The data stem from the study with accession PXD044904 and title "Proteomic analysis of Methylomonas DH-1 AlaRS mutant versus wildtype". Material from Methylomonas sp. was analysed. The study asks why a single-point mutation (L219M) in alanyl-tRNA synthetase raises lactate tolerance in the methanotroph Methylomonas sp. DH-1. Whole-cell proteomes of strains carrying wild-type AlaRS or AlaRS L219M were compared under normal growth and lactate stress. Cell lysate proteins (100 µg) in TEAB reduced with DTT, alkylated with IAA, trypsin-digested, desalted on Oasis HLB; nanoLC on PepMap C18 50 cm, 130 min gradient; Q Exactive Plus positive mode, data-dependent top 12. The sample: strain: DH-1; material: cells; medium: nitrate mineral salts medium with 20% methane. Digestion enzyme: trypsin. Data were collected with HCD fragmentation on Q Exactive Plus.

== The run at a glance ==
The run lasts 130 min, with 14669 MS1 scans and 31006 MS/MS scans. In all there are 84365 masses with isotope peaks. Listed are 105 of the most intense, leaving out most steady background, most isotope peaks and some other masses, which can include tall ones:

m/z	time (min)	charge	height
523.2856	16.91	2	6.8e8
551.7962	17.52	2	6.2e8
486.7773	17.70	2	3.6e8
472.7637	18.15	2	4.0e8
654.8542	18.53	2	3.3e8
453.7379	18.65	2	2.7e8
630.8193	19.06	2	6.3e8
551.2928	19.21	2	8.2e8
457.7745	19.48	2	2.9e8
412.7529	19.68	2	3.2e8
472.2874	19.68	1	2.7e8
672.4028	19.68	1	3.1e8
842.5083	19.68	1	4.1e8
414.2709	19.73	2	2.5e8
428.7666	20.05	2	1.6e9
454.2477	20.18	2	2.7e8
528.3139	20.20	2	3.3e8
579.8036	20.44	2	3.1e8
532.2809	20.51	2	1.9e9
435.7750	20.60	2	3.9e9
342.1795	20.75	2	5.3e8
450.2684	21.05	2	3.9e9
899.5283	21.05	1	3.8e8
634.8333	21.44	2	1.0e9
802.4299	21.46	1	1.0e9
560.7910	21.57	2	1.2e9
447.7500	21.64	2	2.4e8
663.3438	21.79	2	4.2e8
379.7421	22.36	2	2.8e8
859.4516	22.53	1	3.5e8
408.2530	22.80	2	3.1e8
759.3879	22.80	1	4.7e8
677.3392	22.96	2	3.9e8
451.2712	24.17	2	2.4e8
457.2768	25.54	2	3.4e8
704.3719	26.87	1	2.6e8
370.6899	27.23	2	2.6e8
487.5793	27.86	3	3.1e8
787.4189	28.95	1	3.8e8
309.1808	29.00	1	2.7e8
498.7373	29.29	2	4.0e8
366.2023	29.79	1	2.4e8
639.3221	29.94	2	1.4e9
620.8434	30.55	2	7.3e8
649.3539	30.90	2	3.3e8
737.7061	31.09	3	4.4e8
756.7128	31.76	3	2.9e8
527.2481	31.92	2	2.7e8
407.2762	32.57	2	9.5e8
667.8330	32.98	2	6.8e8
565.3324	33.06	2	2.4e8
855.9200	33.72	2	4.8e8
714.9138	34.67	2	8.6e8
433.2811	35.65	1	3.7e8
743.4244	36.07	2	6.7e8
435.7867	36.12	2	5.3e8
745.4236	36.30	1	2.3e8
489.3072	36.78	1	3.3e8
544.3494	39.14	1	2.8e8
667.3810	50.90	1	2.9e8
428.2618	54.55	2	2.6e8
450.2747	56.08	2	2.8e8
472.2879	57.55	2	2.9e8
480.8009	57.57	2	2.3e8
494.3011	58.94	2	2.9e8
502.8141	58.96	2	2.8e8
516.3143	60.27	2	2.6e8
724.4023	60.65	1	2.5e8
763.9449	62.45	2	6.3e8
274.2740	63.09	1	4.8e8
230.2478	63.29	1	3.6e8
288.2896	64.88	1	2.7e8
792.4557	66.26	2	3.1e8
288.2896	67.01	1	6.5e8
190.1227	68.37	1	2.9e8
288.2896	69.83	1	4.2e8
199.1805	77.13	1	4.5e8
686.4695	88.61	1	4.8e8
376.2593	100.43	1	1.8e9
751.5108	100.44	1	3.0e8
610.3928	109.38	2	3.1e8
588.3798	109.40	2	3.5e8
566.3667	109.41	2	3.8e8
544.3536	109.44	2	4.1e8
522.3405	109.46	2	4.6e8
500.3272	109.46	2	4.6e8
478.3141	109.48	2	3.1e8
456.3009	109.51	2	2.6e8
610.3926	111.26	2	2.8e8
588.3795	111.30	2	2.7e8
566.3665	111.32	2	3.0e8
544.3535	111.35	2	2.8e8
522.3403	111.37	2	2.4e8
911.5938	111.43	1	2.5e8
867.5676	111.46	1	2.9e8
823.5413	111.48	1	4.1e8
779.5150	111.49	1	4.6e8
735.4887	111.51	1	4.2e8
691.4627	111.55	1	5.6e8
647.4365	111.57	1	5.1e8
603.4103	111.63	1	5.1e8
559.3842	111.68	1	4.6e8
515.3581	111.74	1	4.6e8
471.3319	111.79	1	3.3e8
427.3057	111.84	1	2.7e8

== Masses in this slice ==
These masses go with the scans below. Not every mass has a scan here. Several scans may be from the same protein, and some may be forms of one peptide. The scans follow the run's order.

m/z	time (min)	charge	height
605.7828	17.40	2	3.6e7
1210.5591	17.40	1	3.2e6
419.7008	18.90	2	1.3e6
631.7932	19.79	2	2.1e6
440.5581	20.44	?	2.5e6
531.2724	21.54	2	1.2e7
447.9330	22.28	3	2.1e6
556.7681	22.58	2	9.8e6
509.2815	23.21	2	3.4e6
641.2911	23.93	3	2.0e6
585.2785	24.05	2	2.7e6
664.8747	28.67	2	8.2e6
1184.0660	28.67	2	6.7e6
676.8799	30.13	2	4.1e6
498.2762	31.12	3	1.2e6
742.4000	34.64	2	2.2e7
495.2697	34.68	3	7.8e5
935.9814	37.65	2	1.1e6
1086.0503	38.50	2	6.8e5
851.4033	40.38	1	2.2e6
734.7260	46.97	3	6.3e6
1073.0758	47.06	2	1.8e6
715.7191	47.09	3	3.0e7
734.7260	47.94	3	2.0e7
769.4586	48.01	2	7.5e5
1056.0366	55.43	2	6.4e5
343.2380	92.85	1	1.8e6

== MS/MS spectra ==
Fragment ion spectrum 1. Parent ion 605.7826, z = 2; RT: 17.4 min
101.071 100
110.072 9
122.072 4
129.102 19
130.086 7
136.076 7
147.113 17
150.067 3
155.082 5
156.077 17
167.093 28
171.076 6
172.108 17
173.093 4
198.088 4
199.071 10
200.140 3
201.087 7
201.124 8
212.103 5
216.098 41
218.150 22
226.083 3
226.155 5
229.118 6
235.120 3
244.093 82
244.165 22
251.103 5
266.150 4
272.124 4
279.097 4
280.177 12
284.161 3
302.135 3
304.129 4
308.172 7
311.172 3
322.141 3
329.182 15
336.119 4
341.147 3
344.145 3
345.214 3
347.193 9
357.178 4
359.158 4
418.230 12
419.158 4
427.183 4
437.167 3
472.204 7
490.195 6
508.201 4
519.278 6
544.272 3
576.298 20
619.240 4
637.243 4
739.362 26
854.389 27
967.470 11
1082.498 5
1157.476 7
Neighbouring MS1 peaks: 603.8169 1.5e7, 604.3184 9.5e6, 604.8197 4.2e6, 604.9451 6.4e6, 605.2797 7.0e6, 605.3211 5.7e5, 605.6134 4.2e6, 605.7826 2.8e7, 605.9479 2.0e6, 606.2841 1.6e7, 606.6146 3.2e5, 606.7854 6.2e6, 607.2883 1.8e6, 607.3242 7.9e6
Suggested sequence: (cam)-ADIDYGTAEAK
Probability correct: 85%
Other possibilities: another sequence or form (prob. 15%)
Explained peaks: 101.071 a1 | 129.102 y1-H2O | 130.086 y1-NH3 | 136.076 Imm-Y | 147.113 y1 | 155.082 internal TA-H2O | 173.093 internal TA | 200.140 y2-H2O | 201.087 internal AE | 201.124 y2-NH3 | 216.098 a2 | 218.150 y2 | 226.083 b2-H2O | 229.118 internal DI | 244.093 b2 | 251.103 internal DY-CO | 272.124 internal AEA | 279.097 internal DY | 302.135 internal TAE | 304.129 internal YGT-H2O | 322.141 internal YGT | 329.182 a3 | 336.119 internal DYG | 344.145 internal DID | 347.193 y3 | 357.178 b3 | 359.158 internal GTAE | 418.230 y4 | 437.167 internal DYGT | 472.204 b4 | 519.278 y5 | 576.298 y6 | 739.362 y7 | 854.389 y8 | 967.470 y9 | 1082.498 y10

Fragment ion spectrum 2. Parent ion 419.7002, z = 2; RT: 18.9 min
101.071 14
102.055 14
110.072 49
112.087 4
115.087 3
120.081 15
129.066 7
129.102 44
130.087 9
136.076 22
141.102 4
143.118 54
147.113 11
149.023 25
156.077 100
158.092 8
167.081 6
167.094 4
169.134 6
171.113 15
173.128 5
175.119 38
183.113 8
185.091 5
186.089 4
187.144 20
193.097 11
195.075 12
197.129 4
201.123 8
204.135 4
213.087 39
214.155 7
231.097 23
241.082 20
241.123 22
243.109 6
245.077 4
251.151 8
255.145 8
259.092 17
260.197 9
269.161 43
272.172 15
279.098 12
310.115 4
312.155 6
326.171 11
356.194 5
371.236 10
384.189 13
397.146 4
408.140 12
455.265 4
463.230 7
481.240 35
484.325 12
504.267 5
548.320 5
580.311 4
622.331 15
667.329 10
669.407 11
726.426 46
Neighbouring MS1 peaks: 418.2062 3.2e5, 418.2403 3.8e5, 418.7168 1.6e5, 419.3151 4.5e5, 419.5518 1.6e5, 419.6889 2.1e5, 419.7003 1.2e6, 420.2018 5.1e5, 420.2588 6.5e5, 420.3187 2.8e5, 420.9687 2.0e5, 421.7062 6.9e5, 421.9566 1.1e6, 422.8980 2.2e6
Suggested sequence: EEVPDLH
Probability correct: 90%
Explained peaks: 102.055 a1 | 110.072 Imm-H | 156.077 y1 | 231.097 a2 | 241.082 b2-H2O | 241.123 y4 2+ | 251.151 y2-H2O | 259.092 b2 | 269.161 y2 | 312.155 internal VPD | 326.171 internal EVP | 384.189 y3 | 463.230 y4-H2O | 481.240 y4 | 580.311 y5

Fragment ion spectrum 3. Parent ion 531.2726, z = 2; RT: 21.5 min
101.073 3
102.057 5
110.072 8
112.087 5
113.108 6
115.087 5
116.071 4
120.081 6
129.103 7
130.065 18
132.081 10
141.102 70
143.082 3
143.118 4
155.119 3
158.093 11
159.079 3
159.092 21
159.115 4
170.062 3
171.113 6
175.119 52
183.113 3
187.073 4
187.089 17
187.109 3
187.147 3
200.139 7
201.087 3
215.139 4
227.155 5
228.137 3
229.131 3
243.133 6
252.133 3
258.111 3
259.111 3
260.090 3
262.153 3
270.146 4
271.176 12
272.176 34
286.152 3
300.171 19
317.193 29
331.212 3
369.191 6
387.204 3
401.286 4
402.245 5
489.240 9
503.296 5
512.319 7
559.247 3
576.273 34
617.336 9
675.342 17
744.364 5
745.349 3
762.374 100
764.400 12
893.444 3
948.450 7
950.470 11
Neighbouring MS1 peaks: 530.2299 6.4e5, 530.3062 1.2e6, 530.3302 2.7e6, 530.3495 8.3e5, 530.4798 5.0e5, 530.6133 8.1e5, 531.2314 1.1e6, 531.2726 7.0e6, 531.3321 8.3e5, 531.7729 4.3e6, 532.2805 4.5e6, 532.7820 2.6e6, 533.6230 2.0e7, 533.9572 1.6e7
Suggested sequence: LWSVSGDAAR
Probability correct: 99%
Explained peaks: 112.087 Imm-R-NH3 | 115.087 internal AA-CO | 143.082 internal AA | 158.093 y1-NH3 | 159.092 Imm-W | 159.115 internal SV-CO | 175.119 y1 | 187.073 internal DA | 187.109 internal SV | 229.131 y2-NH3 | 272.176 a2 | 300.171 b2 | 317.193 y3 | 369.191 b3-H2O | 387.204 b3 | 489.240 y5 | 559.247 y6-NH3 | 576.273 y6 | 675.342 y7 | 744.364 y8-H2O | 745.349 b7 | 762.374 y8 | 948.450 y9

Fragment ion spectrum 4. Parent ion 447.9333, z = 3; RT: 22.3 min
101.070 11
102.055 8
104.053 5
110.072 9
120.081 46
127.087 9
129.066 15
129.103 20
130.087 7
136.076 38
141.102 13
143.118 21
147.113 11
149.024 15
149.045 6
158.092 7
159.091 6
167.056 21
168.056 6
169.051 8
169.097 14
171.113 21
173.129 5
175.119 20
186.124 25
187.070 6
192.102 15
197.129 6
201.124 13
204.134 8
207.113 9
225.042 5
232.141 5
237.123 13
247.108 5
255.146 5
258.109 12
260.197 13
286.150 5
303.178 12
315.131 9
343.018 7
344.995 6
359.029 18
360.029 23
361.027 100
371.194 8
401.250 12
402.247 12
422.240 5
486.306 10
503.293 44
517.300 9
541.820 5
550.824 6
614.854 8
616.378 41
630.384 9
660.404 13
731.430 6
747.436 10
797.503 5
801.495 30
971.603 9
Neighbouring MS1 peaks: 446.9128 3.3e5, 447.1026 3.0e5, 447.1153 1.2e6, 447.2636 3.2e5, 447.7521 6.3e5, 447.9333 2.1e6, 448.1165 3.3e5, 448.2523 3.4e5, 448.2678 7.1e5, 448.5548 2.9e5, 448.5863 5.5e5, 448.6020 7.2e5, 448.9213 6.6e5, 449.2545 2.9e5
Suggested sequence: LGAEGIK(cam)ITVAGR
Probability correct: 90%
Explained peaks: 102.055 Imm-E | 143.118 a2 | 158.092 y1-NH3 | 171.113 b2 | 175.119 y1 | 232.141 y2 | 258.109 internal GAE | 286.150 y3-NH3 | 303.178 y3 | 315.131 internal GAEG | 371.194 b4 | 401.250 y7 2+ | 402.247 y4 | 486.306 y9 2+ | 503.293 y5 | 541.820 y10-H2O 2+ | 550.824 y10 2+ | 614.854 y12 2+ | 616.378 y6 | 801.495 y7 | 971.603 y9

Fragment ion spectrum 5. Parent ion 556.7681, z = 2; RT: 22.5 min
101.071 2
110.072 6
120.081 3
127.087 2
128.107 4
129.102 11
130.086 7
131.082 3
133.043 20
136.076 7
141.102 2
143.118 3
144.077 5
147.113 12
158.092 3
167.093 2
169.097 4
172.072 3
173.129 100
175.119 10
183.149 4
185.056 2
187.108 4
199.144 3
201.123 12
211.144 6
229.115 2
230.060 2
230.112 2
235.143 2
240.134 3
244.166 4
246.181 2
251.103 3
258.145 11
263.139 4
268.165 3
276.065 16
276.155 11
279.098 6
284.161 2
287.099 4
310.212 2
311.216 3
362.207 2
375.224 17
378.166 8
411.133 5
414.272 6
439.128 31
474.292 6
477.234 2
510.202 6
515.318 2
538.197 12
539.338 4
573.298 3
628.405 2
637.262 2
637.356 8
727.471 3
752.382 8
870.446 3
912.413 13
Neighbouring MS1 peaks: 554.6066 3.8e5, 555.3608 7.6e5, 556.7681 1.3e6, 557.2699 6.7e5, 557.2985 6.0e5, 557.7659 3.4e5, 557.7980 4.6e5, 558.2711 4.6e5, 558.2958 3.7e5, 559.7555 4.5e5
Suggested sequence: SLC(cam)DYVVEK
Probability correct: 99%
Explained peaks: 129.102 y1-H2O | 130.086 y1-NH3 | 133.043 Imm-C(cam) | 136.076 Imm-Y | 147.113 y1 | 173.129 a2 | 199.144 internal VV | 201.123 b2 | 235.143 internal YV-CO | 251.103 internal DY-CO | 258.145 y2-H2O | 263.139 internal YV | 276.065 internal C(cam)D | 276.155 y2 | 279.098 internal DY | 362.207 internal YVV | 375.224 y3 | 378.166 internal DYV | 439.128 internal C(cam)DY | 474.292 y4 | 477.234 internal DYVV | 538.197 internal C(cam)DYV | 637.356 y5 | 752.382 y6 | 912.413 y7

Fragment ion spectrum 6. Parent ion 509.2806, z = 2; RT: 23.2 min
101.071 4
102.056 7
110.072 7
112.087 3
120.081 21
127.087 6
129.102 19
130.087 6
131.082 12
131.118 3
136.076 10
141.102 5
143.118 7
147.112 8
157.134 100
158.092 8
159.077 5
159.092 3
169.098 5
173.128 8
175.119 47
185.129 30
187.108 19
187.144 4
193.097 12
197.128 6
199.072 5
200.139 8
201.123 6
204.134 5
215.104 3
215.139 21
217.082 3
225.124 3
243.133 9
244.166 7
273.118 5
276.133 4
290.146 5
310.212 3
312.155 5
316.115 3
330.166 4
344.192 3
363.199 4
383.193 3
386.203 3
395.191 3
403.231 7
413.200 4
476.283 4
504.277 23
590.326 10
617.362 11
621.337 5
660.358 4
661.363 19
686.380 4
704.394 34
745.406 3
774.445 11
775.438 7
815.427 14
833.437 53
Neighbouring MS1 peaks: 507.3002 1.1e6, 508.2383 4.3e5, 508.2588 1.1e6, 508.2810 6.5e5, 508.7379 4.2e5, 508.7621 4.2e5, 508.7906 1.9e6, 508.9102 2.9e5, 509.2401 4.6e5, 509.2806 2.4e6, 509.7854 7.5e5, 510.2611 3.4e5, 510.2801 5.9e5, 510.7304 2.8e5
Suggested sequence: AIESLTLDR
Probability correct: 99%
Explained peaks: 102.056 Imm-E | 112.087 Imm-R-NH3 | 157.134 a2 | 158.092 y1-NH3 | 173.128 internal SL-CO | 175.119 y1 | 185.129 b2 | 187.144 internal LT-CO | 197.128 internal LT-H2O | 199.072 internal ES-H2O | 201.123 internal SL | 215.139 internal LT | 217.082 internal ES | 225.124 internal IE-H2O | 243.133 internal IE | 273.118 y2-NH3 | 290.146 y2 | 312.155 internal IES-H2O | 330.166 internal IES | 383.193 b4-H2O | 386.203 y3-NH3 | 403.231 y3 | 504.277 y4 | 617.362 y5 | 686.380 y6-H2O | 704.394 y6 | 815.427 y7-H2O | 833.437 y7

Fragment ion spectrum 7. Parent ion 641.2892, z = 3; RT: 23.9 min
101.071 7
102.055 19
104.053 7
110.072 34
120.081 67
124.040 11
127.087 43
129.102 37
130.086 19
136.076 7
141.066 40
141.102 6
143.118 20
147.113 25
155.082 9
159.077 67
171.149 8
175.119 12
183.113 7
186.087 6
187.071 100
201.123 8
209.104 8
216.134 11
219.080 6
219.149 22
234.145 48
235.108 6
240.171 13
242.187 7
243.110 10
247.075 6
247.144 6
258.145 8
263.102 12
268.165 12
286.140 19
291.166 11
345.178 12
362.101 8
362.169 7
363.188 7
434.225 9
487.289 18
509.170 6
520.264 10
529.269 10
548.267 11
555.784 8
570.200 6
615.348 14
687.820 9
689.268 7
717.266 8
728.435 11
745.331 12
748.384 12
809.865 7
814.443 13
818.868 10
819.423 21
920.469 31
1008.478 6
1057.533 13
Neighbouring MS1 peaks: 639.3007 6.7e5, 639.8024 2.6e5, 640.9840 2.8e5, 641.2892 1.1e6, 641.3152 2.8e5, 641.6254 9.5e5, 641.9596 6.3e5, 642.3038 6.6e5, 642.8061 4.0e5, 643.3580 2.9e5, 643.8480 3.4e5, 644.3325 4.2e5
Suggested sequence: GEVFDMDAHTASLNAESK
Probability correct: 99%
Explained peaks: 102.055 Imm-E | 104.053 Imm-M | 110.072 Imm-H | 120.081 Imm-F | 129.102 y1-H2O | 130.086 y1-NH3 | 147.113 y1 | 159.077 a2 | 183.113 internal SL-H2O | 186.087 internal NA | 187.071 b2 | 201.123 internal SL | 209.104 y4-NH3 2+ | 216.134 y2-H2O | 219.080 internal DM-CO | 219.149 internal VF-CO | 234.145 y2 | 235.108 internal FD-CO | 247.075 internal DM | 247.144 internal VF | 258.145 a3 | 263.102 internal FD | 286.140 b3 | 345.178 y3-H2O | 362.101 internal DMD | 362.169 internal VFD | 363.188 y3 | 434.225 y4 | 509.170 internal FDMD | 520.264 y10-H2O 2+ | 529.269 y10 2+ | 548.267 y5 | 555.784 y11-H2O 2+ | 687.820 y13 2+ | 745.331 y14 2+ | 748.384 y7 | 809.865 y15-H2O 2+ | 818.868 y15 2+ | 819.423 y8 | 920.469 y9 | 1057.533 y10

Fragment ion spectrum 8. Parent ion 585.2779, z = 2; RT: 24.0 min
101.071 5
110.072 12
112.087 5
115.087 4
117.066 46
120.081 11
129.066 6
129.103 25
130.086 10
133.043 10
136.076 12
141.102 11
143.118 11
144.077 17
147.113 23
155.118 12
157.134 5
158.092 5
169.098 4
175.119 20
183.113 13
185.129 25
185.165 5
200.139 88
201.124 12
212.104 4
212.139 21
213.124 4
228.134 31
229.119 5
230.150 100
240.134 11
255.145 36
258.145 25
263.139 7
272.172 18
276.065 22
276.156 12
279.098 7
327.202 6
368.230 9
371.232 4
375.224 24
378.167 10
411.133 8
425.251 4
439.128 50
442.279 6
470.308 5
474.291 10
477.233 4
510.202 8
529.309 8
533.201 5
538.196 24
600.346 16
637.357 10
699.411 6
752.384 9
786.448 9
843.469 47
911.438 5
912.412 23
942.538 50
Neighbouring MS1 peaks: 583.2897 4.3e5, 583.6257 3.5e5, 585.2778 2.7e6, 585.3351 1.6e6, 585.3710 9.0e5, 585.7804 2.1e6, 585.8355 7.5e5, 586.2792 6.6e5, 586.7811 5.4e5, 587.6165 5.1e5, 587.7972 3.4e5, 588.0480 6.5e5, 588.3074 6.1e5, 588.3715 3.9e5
Compared with scan 5, this peptide measures about 57.02 Da heavier. Shared peaks include scan 5's y1, y2, y3, y4, y5, y6 and y7. Shifted by that mass: scan 5's b2 to 258.145.
Suggested sequence: (cam)-SLC(cam)DYVVEK
Probability correct: 70%
Other possibilities: another sequence or form (prob. 30%)
Explained peaks: 117.066 a1 | 129.103 y1-H2O | 130.086 y1-NH3 | 133.043 Imm-C(cam) | 136.076 Imm-Y | 147.113 y1 | 230.150 a2 | 240.134 b2-H2O | 258.145 b2 | 276.156 y2 | 375.224 y3 | 378.167 internal DYV | 439.128 internal C(cam)DY | 474.291 y4 | 477.233 internal DYVV | 533.201 b4 | 538.196 internal C(cam)DYV | 637.357 y5 | 752.384 y6 | 912.412 y7

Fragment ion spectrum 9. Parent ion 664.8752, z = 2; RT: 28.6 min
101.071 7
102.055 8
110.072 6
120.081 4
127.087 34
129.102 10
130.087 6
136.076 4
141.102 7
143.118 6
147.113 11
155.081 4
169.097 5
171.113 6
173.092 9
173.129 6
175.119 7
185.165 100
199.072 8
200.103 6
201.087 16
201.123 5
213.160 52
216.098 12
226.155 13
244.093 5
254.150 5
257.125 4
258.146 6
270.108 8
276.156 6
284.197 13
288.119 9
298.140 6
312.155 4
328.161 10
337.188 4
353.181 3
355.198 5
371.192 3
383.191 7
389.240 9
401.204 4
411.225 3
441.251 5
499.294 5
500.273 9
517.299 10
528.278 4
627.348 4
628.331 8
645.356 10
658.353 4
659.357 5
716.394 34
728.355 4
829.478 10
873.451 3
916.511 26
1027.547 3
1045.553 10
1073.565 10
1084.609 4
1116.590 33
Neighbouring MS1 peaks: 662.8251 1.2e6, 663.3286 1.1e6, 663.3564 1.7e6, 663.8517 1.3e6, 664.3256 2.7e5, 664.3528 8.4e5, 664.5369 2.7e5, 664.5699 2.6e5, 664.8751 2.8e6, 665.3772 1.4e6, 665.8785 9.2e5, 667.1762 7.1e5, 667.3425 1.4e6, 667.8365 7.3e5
Suggested sequence: LVAESIAQQLEK
Probability correct: 99%
Explained peaks: 101.071 Imm-Q | 102.055 Imm-E | 129.102 y1-H2O | 130.087 y1-NH3 | 143.118 internal VA-CO | 147.113 y1 | 171.113 internal VA | 173.092 internal AE-CO | 173.129 internal SI-CO | 185.165 a2 | 200.103 internal AQ | 201.087 internal AE | 201.123 internal SI | 213.160 b2 | 257.125 internal QQ | 258.146 y2-H2O | 270.108 internal AES-H2O | 276.156 y2 | 284.197 b3 | 288.119 internal AES | 328.161 internal AQQ | 353.181 internal QLE-H2O | 371.192 internal QLE | 389.240 y3 | 401.204 internal AESI | 500.273 b5 | 517.299 y4 | 627.348 y5-H2O | 628.331 y5-NH3 | 645.356 y5 | 716.394 y6 | 829.478 y7 | 916.511 y8 | 1027.547 y9-H2O | 1045.553 y9 | 1116.590 y10

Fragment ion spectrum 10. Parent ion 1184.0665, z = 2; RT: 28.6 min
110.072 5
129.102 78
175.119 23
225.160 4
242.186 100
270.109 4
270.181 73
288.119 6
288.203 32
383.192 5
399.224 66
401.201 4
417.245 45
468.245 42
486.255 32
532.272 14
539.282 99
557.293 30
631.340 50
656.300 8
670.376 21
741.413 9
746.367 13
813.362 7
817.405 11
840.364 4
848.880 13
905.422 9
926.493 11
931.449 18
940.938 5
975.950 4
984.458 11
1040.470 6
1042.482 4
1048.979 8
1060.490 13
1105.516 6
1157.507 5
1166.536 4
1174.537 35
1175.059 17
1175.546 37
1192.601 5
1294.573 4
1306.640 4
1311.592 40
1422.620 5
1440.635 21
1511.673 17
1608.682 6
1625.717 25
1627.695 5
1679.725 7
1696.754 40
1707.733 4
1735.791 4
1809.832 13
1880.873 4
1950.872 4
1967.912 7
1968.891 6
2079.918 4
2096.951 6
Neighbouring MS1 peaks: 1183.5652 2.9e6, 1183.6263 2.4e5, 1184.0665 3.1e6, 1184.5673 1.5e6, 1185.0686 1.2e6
Suggested sequence: not identified

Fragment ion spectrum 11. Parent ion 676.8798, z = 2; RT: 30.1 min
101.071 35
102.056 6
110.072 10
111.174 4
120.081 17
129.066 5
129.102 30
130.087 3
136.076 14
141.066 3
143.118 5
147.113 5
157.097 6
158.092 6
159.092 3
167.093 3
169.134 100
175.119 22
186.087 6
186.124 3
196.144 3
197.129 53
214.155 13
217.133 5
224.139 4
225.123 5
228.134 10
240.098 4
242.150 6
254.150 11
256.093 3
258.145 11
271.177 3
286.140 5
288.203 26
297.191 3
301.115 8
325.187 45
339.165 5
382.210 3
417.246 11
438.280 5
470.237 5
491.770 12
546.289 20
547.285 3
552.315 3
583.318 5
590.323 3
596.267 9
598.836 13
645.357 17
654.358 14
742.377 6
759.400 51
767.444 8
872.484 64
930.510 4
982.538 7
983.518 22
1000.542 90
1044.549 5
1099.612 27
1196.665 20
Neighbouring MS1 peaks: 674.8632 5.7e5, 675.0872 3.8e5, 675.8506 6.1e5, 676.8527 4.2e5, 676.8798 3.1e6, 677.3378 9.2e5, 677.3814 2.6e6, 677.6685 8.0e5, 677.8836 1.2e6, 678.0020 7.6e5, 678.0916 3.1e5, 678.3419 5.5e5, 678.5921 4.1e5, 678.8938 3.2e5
Suggested sequence: GVPVQLNVEEIR
Probability correct: 99%
Explained peaks: 101.071 Imm-Q | 102.056 Imm-E | 129.102 a2 | 157.097 b2 | 158.092 y1-NH3 | 169.134 internal VP-CO | 175.119 y1 | 197.129 internal VP | 214.155 internal QL-CO | 228.134 internal VQ | 242.150 internal QL | 254.150 b3 | 271.177 y2-NH3 | 288.203 y2 | 325.187 internal PVQ | 417.246 y3 | 491.770 y8-H2O 2+ | 546.289 y4 | 552.315 internal PVQLN | 590.323 y10-NH3 2+ | 598.836 y10 2+ | 645.357 y5 | 742.377 y6-NH3 | 759.400 y6 | 872.484 y7 | 982.538 y8-H2O | 983.518 y8-NH3 | 1000.542 y8 | 1099.612 y9 | 1196.665 y10

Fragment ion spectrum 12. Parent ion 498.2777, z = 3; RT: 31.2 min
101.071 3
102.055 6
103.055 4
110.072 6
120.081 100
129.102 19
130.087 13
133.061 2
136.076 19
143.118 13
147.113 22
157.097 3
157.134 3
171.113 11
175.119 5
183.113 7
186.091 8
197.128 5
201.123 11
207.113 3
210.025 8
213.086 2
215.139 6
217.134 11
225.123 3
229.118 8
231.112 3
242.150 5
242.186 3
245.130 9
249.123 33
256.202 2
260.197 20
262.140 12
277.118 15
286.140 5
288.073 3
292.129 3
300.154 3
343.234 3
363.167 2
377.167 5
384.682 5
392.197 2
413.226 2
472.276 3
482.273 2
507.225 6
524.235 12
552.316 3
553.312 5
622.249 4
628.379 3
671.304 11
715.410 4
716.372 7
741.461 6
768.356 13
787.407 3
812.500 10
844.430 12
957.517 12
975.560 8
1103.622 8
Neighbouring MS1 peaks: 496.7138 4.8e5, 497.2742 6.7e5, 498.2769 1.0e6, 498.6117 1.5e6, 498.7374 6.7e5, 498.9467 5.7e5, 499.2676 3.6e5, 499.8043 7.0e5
Suggested sequence: FELGAYALRPDIK
Probability correct: 99%
Explained peaks: 102.055 Imm-E | 120.081 Imm-F | 129.102 y1-H2O | 130.087 y1-NH3 | 136.076 Imm-Y | 143.118 internal LG-CO | 147.113 y1 | 171.113 internal LG | 213.086 internal PD | 242.150 internal LGA | 242.186 y2-H2O | 249.123 a2 | 260.197 y2 | 277.118 b2 | 292.129 internal GAY | 300.154 internal ELG | 363.167 internal GAYA | 472.276 y4 | 482.273 internal LRPD | 552.316 y10 2+ | 628.379 y5 | 741.461 y6 | 812.500 y7 | 975.560 y8 | 1103.622 y10
Probably mixed in: IDPFFDDK/2 at m/z 498.74, with 229.118 b2 | 262.140 y2 | 377.167 y3 | 524.235 y4 | 671.304 y5 | 768.356 y6

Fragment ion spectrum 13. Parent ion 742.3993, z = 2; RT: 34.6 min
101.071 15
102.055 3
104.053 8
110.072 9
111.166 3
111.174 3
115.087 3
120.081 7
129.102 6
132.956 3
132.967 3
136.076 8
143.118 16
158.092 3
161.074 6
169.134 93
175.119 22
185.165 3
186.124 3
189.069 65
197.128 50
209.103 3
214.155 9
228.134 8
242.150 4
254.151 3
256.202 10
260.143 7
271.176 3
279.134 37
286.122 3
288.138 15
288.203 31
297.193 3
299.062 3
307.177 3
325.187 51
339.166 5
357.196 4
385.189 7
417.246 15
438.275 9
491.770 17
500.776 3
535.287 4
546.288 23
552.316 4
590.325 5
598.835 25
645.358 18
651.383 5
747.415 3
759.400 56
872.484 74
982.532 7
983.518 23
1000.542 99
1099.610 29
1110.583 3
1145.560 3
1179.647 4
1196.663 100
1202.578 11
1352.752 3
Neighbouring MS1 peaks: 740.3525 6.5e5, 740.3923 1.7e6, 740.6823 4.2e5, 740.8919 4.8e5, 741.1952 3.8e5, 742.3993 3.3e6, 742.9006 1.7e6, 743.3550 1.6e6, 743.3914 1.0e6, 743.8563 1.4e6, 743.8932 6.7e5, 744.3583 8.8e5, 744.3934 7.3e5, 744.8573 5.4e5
Relative to scan 11, this peptide measures about 131.04 Da heavier. Shared peaks include that scan's y4, y5, y6, y7, y8, y9, y10 and y10 2+. Moved by the same mass: that scan's b2 to 288.138 (b3 here), b3 to 385.189 (b4 here).
Suggested sequence: MGVPVQLNVEEIR
Probability correct: 99%
Explained peaks: 101.071 Imm-Q | 102.055 Imm-E | 104.053 Imm-M | 158.092 y1-NH3 | 161.074 a2 | 169.134 internal VP-CO | 175.119 y1 | 189.069 b2 | 197.128 internal VP | 214.155 internal QL-CO | 228.134 internal VQ | 242.150 internal QL | 254.151 internal GVP | 260.143 a3 | 271.176 y2-NH3 | 288.138 b3 | 288.203 y2 | 325.187 internal PVQ | 357.196 a4 | 385.189 b4 | 417.246 y3 | 491.770 y8-H2O 2+ | 500.776 y8 2+ | 546.288 y4 | 552.316 internal PVQLN | 590.325 y10-NH3 2+ | 598.835 y10 2+ | 645.358 y5 | 651.383 internal PVQLNV | 759.400 y6 | 872.484 y7 | 982.532 y8-H2O | 983.518 y8-NH3 | 1000.542 y8 | 1099.610 y9 | 1179.647 y10-NH3 | 1196.663 y10 | 1352.752 y12

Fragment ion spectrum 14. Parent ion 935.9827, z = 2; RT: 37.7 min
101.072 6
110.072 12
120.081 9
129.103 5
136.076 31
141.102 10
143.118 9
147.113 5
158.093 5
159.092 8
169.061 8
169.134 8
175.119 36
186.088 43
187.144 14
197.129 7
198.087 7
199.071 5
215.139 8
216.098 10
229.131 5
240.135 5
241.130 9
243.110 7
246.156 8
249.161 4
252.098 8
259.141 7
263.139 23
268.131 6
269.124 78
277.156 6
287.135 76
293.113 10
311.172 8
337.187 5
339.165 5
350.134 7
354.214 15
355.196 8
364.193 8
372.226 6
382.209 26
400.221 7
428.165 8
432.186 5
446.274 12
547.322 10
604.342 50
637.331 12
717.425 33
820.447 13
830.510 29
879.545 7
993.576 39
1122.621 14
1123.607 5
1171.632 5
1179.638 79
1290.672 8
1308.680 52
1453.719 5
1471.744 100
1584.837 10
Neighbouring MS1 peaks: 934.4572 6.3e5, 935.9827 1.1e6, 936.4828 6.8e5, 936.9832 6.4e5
Suggested sequence: ANTIYEGEYLLGTSIAR
Probability correct: 99%
Explained peaks: 136.076 Imm-Y | 158.093 a2 | 169.061 b2-NH3 | 175.119 y1 | 186.088 b2 | 187.144 internal TI-CO | 197.129 internal TI-H2O | 198.087 internal NT-H2O | 215.139 internal TI | 216.098 internal NT | 229.131 y2-NH3 | 246.156 y2 | 249.161 internal IY-CO | 259.141 a3 | 269.124 b3-H2O | 277.156 internal IY | 287.135 b3 | 293.113 internal YE | 350.134 internal YEG | 372.226 a4 | 382.209 b4-H2O | 400.221 b4 | 446.274 y4 | 547.322 y5 | 604.342 y6 | 717.425 y7 | 830.510 y8 | 993.576 y9 | 1122.621 y10 | 1179.638 y11 | 1290.672 y12-H2O | 1308.680 y12 | 1471.744 y13 | 1584.837 y14

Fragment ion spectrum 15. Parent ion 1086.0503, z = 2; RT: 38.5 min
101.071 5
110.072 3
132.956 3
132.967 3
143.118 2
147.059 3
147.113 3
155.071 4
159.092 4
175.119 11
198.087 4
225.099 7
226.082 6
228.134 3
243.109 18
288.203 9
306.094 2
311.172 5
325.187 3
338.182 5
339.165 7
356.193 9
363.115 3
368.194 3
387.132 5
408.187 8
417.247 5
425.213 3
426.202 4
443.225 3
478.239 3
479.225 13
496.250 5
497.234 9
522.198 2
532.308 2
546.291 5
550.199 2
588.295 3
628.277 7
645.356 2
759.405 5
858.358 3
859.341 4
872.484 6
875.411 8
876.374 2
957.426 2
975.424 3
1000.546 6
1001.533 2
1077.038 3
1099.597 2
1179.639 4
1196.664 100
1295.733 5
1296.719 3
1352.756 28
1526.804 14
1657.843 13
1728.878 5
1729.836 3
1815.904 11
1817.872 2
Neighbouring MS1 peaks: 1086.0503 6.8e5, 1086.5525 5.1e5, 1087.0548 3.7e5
Suggested sequence: unassigned

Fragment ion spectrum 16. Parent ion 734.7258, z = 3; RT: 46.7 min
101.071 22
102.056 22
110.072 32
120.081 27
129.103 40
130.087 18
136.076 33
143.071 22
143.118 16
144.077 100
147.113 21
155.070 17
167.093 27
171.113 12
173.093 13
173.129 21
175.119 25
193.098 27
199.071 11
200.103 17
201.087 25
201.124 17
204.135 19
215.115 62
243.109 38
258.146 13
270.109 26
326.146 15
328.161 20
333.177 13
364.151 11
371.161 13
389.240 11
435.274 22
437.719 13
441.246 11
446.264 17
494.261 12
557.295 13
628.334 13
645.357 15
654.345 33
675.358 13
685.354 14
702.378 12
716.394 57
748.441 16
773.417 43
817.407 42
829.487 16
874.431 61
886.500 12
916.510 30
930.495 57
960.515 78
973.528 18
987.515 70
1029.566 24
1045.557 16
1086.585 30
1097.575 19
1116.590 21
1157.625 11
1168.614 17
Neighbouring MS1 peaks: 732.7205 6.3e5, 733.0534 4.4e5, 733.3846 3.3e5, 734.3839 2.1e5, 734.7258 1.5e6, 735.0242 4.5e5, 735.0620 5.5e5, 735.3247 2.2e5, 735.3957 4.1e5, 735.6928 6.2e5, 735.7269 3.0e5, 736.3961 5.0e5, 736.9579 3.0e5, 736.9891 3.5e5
Suggested sequence: unknown

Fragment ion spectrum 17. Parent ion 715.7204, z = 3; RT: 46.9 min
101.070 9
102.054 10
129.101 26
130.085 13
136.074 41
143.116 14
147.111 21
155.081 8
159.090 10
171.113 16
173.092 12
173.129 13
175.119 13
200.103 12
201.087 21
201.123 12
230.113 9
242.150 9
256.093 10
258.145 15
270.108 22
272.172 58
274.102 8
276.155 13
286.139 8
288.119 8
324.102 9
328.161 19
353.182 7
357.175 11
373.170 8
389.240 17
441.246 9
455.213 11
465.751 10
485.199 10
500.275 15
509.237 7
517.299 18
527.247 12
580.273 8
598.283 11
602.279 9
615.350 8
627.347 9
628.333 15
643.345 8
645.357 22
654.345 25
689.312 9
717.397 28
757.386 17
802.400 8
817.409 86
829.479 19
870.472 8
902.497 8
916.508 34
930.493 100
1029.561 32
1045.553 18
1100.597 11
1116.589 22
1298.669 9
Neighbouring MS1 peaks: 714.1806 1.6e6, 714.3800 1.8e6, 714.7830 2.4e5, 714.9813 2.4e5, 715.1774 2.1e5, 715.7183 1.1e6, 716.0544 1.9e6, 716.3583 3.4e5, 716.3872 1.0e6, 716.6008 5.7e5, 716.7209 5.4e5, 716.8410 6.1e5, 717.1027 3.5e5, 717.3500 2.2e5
Against scan 9, the neutral mass is about 816.40 Da heavier. Shared peaks include scan 9's y2, y3, y4, y5, y7, y8, y9 and y10. Shifted by that mass: that scan's b2 to 1029.561 (b9 here), b3 to 1100.597 (b10 here).
Suggested sequence: KPELDAYLVAESIAQQLEK
Probability correct: 99%
Explained peaks: 101.070 Imm-Q | 102.054 Imm-E | 129.101 y1-H2O | 130.085 y1-NH3 | 136.074 Imm-Y | 147.111 y1 | 171.113 internal VA | 173.092 internal AE-CO | 173.129 internal SI-CO | 200.103 internal AQ | 201.087 internal AE | 201.123 internal SI | 242.150 internal QL | 258.145 y2-H2O | 270.108 internal AES-H2O | 276.155 y2 | 288.119 internal AES | 328.161 internal AQQ | 389.240 y3 | 441.246 internal IAQQ | 455.213 internal PELD | 465.751 b8 2+ | 500.275 y4-NH3 | 517.299 y4 | 627.347 y5-H2O | 628.333 y5-NH3 | 645.357 y5 | 654.345 b6 | 689.312 internal PELDAY | 817.409 b7 | 829.479 y7 | 902.497 a8 | 916.508 y8 | 930.493 b8 | 1029.561 b9 | 1045.553 y9 | 1100.597 b10 | 1116.589 y10 | 1298.669 b12-H2O

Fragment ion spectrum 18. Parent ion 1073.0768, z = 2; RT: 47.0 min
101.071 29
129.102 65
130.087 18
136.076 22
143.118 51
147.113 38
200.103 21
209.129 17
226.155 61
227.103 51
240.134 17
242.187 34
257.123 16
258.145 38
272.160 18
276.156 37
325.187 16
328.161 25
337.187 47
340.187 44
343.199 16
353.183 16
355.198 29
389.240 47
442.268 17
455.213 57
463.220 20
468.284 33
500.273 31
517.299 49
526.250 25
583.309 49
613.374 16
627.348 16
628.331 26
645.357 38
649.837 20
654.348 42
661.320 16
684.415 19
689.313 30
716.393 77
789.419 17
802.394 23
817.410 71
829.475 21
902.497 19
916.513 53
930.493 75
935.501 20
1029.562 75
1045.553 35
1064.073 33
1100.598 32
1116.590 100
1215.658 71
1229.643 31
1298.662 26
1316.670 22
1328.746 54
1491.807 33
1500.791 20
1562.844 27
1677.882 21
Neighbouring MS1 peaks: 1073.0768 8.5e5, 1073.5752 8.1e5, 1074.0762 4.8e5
Same neutral mass as scan 17, in a different charge state and at about the same time. Shared peaks include scan 17's y2, y3, y4, y5, y7, y8, y9 and y10.
Suggested sequence: KPELDAYLVAESIAQQLEK
Probability correct: 99%
Explained peaks: 101.071 Imm-Q | 129.102 y1-H2O | 130.087 y1-NH3 | 136.076 Imm-Y | 147.113 y1 | 200.103 internal AQ | 209.129 b2-NH3 | 226.155 b2 | 227.103 internal PE | 257.123 internal QQ | 258.145 y2-H2O | 272.160 internal SIA | 276.156 y2 | 328.161 internal AQQ | 337.187 b3-H2O | 340.187 internal PEL | 355.198 b3 | 389.240 y3 | 455.213 internal PELD | 463.220 internal LDAY | 468.284 b4 | 500.273 y4-NH3 | 517.299 y4 | 526.250 internal PELDA | 583.309 b5 | 627.348 y5-H2O | 628.331 y5-NH3 | 645.357 y5 | 649.837 b12-H2O 2+ | 654.348 b6 | 689.313 internal PELDAY | 716.393 y6 | 789.419 a7 | 817.410 b7 | 829.475 y7 | 902.497 a8 | 916.513 y8 | 930.493 b8 | 935.501 b17 2+ | 1029.562 b9 | 1045.553 y9 | 1064.073 p-H2O 2+ | 1100.598 b10 | 1116.590 y10 | 1215.658 y11 | 1229.643 b11 | 1298.662 b12-H2O | 1316.670 b12 | 1328.746 y12 | 1491.807 y13 | 1500.791 b14 | 1562.844 y14 | 1677.882 y15

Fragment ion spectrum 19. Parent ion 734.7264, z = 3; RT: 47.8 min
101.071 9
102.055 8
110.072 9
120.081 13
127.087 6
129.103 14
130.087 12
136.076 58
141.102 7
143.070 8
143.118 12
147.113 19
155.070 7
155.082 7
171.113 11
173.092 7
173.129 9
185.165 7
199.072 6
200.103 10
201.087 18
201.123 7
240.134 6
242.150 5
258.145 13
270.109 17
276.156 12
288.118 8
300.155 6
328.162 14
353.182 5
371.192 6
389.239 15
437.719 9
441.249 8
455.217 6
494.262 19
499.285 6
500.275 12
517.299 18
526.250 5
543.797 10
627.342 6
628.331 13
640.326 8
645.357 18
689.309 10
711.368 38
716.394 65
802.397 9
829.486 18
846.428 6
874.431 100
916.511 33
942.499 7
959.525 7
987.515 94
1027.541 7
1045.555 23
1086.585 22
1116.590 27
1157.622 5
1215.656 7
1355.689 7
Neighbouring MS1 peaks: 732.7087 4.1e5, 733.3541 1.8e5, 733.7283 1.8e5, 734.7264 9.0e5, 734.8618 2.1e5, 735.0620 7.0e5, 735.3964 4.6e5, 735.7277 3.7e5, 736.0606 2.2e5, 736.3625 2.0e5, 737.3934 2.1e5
Suggested sequence: (cam)-KPELDAYLVAESIAQQLEK
Probability correct: 25%
Other possibilities: KPE(cam)LDAYLVAESIAQQLEK (prob. 25%); KPELD(cam)AYLVAESIAQQLEK (prob. 20%); another sequence or form (prob. 30%)
The fragments leave the site open.
Explained peaks for the first candidate: 101.071 Imm-Q | 102.055 Imm-E | 129.103 y1-H2O | 130.087 y1-NH3 | 136.076 Imm-Y | 143.118 internal VA-CO | 147.113 y1 | 171.113 internal VA | 173.092 internal AE-CO | 173.129 internal SI-CO | 200.103 internal AQ | 201.087 internal AE | 201.123 internal SI | 242.150 internal QL | 258.145 y2-H2O | 270.109 internal AES-H2O | 276.156 y2 | 288.118 internal AES | 300.155 internal LDA | 328.162 internal AQQ | 353.182 internal QLE-H2O | 371.192 internal QLE | 389.239 y3 | 437.719 b7 2+ | 441.249 internal IAQQ | 455.217 internal PELD | 494.262 b8 2+ | 499.285 y4-H2O | 500.275 y4-NH3 | 517.299 y4 | 526.250 internal PELDA | 543.797 b9 2+ | 627.342 y5-H2O | 628.331 y5-NH3 | 640.326 b5 | 645.357 y5 | 711.368 b6 | 716.394 y6 | 829.486 y7 | 874.431 b7 | 916.511 y8 | 959.525 a8 | 987.515 b8 | 1027.541 y9-H2O | 1045.555 y9 | 1086.585 b9 | 1116.590 y10 | 1157.622 b10 | 1215.656 y11 | 1355.689 b12-H2O

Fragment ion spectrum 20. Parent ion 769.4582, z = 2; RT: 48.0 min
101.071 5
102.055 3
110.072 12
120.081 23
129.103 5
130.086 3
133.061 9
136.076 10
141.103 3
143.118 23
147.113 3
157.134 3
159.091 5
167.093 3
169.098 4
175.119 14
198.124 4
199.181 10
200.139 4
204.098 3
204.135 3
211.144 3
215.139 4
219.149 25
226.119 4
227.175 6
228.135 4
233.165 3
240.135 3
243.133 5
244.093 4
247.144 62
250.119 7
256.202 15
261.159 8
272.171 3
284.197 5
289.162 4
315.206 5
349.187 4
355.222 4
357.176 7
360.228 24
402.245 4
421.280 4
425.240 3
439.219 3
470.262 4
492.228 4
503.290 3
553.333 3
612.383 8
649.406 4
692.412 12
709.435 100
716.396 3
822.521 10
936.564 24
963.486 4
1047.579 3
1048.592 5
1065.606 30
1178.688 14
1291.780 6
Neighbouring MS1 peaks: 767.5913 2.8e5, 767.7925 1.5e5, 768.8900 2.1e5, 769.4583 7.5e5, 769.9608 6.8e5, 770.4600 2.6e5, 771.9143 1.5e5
Suggested sequence: VFLIENLPPLLNR
Probability correct: 99%
Explained peaks: 102.055 Imm-E | 120.081 Imm-F | 175.119 y1 | 199.181 internal LI-CO | 200.139 internal NL-CO | 211.144 internal LP | 215.139 internal IE-CO | 219.149 a2 | 227.175 internal LI | 228.135 internal NL | 233.165 internal FL-CO | 243.133 internal IE | 244.093 internal EN | 247.144 b2 | 261.159 internal FL | 289.162 y2 | 355.222 y6 2+ | 357.176 internal IEN | 360.228 b3 | 402.245 y3 | 421.280 internal LPPL | 470.262 internal LIEN | 503.290 internal FLIE | 612.383 y5 | 692.412 y6-NH3 | 709.435 y6 | 716.396 b6 | 822.521 y7 | 936.564 y8 | 1065.606 y9 | 1178.688 y10 | 1291.780 y11

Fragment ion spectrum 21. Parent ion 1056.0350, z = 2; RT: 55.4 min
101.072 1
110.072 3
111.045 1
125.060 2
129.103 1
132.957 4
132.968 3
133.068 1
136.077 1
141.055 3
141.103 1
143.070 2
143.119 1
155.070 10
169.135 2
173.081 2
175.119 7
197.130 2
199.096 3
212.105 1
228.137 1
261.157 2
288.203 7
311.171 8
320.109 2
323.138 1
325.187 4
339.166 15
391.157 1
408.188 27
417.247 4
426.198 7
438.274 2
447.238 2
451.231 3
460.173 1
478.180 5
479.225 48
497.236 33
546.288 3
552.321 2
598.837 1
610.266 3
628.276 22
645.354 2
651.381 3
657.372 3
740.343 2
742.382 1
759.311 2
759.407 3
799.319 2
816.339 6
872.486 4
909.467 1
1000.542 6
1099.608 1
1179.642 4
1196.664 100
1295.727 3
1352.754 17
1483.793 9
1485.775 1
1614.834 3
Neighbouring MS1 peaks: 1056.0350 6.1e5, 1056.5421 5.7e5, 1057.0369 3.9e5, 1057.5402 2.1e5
Compared with scan 13, the neutral mass is about 627.27 Da heavier. Shared peaks include that scan's y4, y5, y7, y8, y9, y10, y10 2+ and y12. Moved by the same mass: that scan's b2 to 816.339 (b8 here).
Suggested sequence: (pyro)-QNISAMMGVPVQLNVEEIR
Probability correct: 99%
Explained peaks: 101.072 Imm-Q | 169.135 internal VP-CO | 175.119 y1 | 197.130 internal VP | 288.203 y2 | 311.171 a3 | 320.109 internal MMG | 325.187 internal PVQ | 339.166 b3 | 408.188 b4-H2O | 417.247 y3 | 426.198 b4 | 438.274 internal PVQL | 479.225 b5-H2O | 497.236 b5 | 546.288 y4 | 598.837 y10 2+ | 610.266 b6-H2O | 628.276 b6 | 645.354 y5 | 651.381 internal PVQLNV | 759.311 b7 | 799.319 b8-NH3 | 816.339 b8 | 872.486 y7 | 1000.542 y8 | 1099.608 y9 | 1179.642 y10-NH3 | 1196.664 y10 | 1295.727 y11 | 1352.754 y12 | 1483.793 y13 | 1614.834 y14

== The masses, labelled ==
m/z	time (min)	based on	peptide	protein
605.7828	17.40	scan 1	(cam)-ADIDYGTAEAK	rpsC
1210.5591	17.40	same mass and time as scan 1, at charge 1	(cam)-ADIDYGTAEAK	rpsC
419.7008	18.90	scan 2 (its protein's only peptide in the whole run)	EEVPDLH	Uncharacterized protein (A0A177LSQ5) (rests on one peptide)
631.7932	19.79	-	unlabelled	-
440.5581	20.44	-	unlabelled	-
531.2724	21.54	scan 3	LWSVSGDAAR	rsfS
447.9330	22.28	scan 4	LGAEGIK(cam)ITVAGR	rpsC
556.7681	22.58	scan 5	SLC(cam)DYVVEK	rsfS
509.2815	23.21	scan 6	AIESLTLDR	argG
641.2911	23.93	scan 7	GEVFDMDAHTASLNAESK	rpsC
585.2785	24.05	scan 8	(cam)-SLC(cam)DYVVEK (uncertain)	rsfS, if the peptide is right
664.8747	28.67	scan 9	LVAESIAQQLEK	rpsC
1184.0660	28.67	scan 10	unlabelled	-
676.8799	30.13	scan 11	GVPVQLNVEEIR	rpsC
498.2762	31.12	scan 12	FELGAYALRPDIK	argG
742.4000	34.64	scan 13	MGVPVQLNVEEIR	rpsC
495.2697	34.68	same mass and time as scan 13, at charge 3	MGVPVQLNVEEIR	rpsC
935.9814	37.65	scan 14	ANTIYEGEYLLGTSIAR	argG
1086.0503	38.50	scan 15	unlabelled	-
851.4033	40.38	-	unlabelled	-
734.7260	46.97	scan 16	unlabelled	-
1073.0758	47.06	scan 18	KPELDAYLVAESIAQQLEK	rpsC
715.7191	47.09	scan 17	KPELDAYLVAESIAQQLEK	rpsC
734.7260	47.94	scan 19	(cam)-KPELDAYLVAESIAQQLEK (only a guess)	rpsC, if the peptide is right
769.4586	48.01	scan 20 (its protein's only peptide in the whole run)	VFLIENLPPLLNR	Diguanylate cyclase (A0A177NPL9) (rests on one peptide)
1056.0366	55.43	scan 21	(pyro)-QNISAMMGVPVQLNVEEIR	rpsC
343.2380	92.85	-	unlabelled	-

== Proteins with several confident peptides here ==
- Scans 1, 4, 7, 9, 11, 13, 17, 18 and 21: 8 peptides of Small ribosomal subunit protein uS3 (rpsC, A0A177N201, Methylomonas koyamae). These scans cover residues 89-126, 144-156, 180-190 and 205-222 of its 223 residues. Scan 19 may belong here too.
- Scans 3 and 5: 2 peptides of Ribosomal silencing factor RsfS (rsfS, A0A177PGC4, Methylomonas koyamae). These scans cover residues 50-58 and 103-112 of its 113 residues. Scan 8 may belong here too.
- Scans 6, 12 and 14: 3 peptides of Argininosuccinate synthase (argG, A0A177LXK4, Methylomonas methanica). These scans cover residues 80-96, 129-141 and 290-298 of its 403 residues.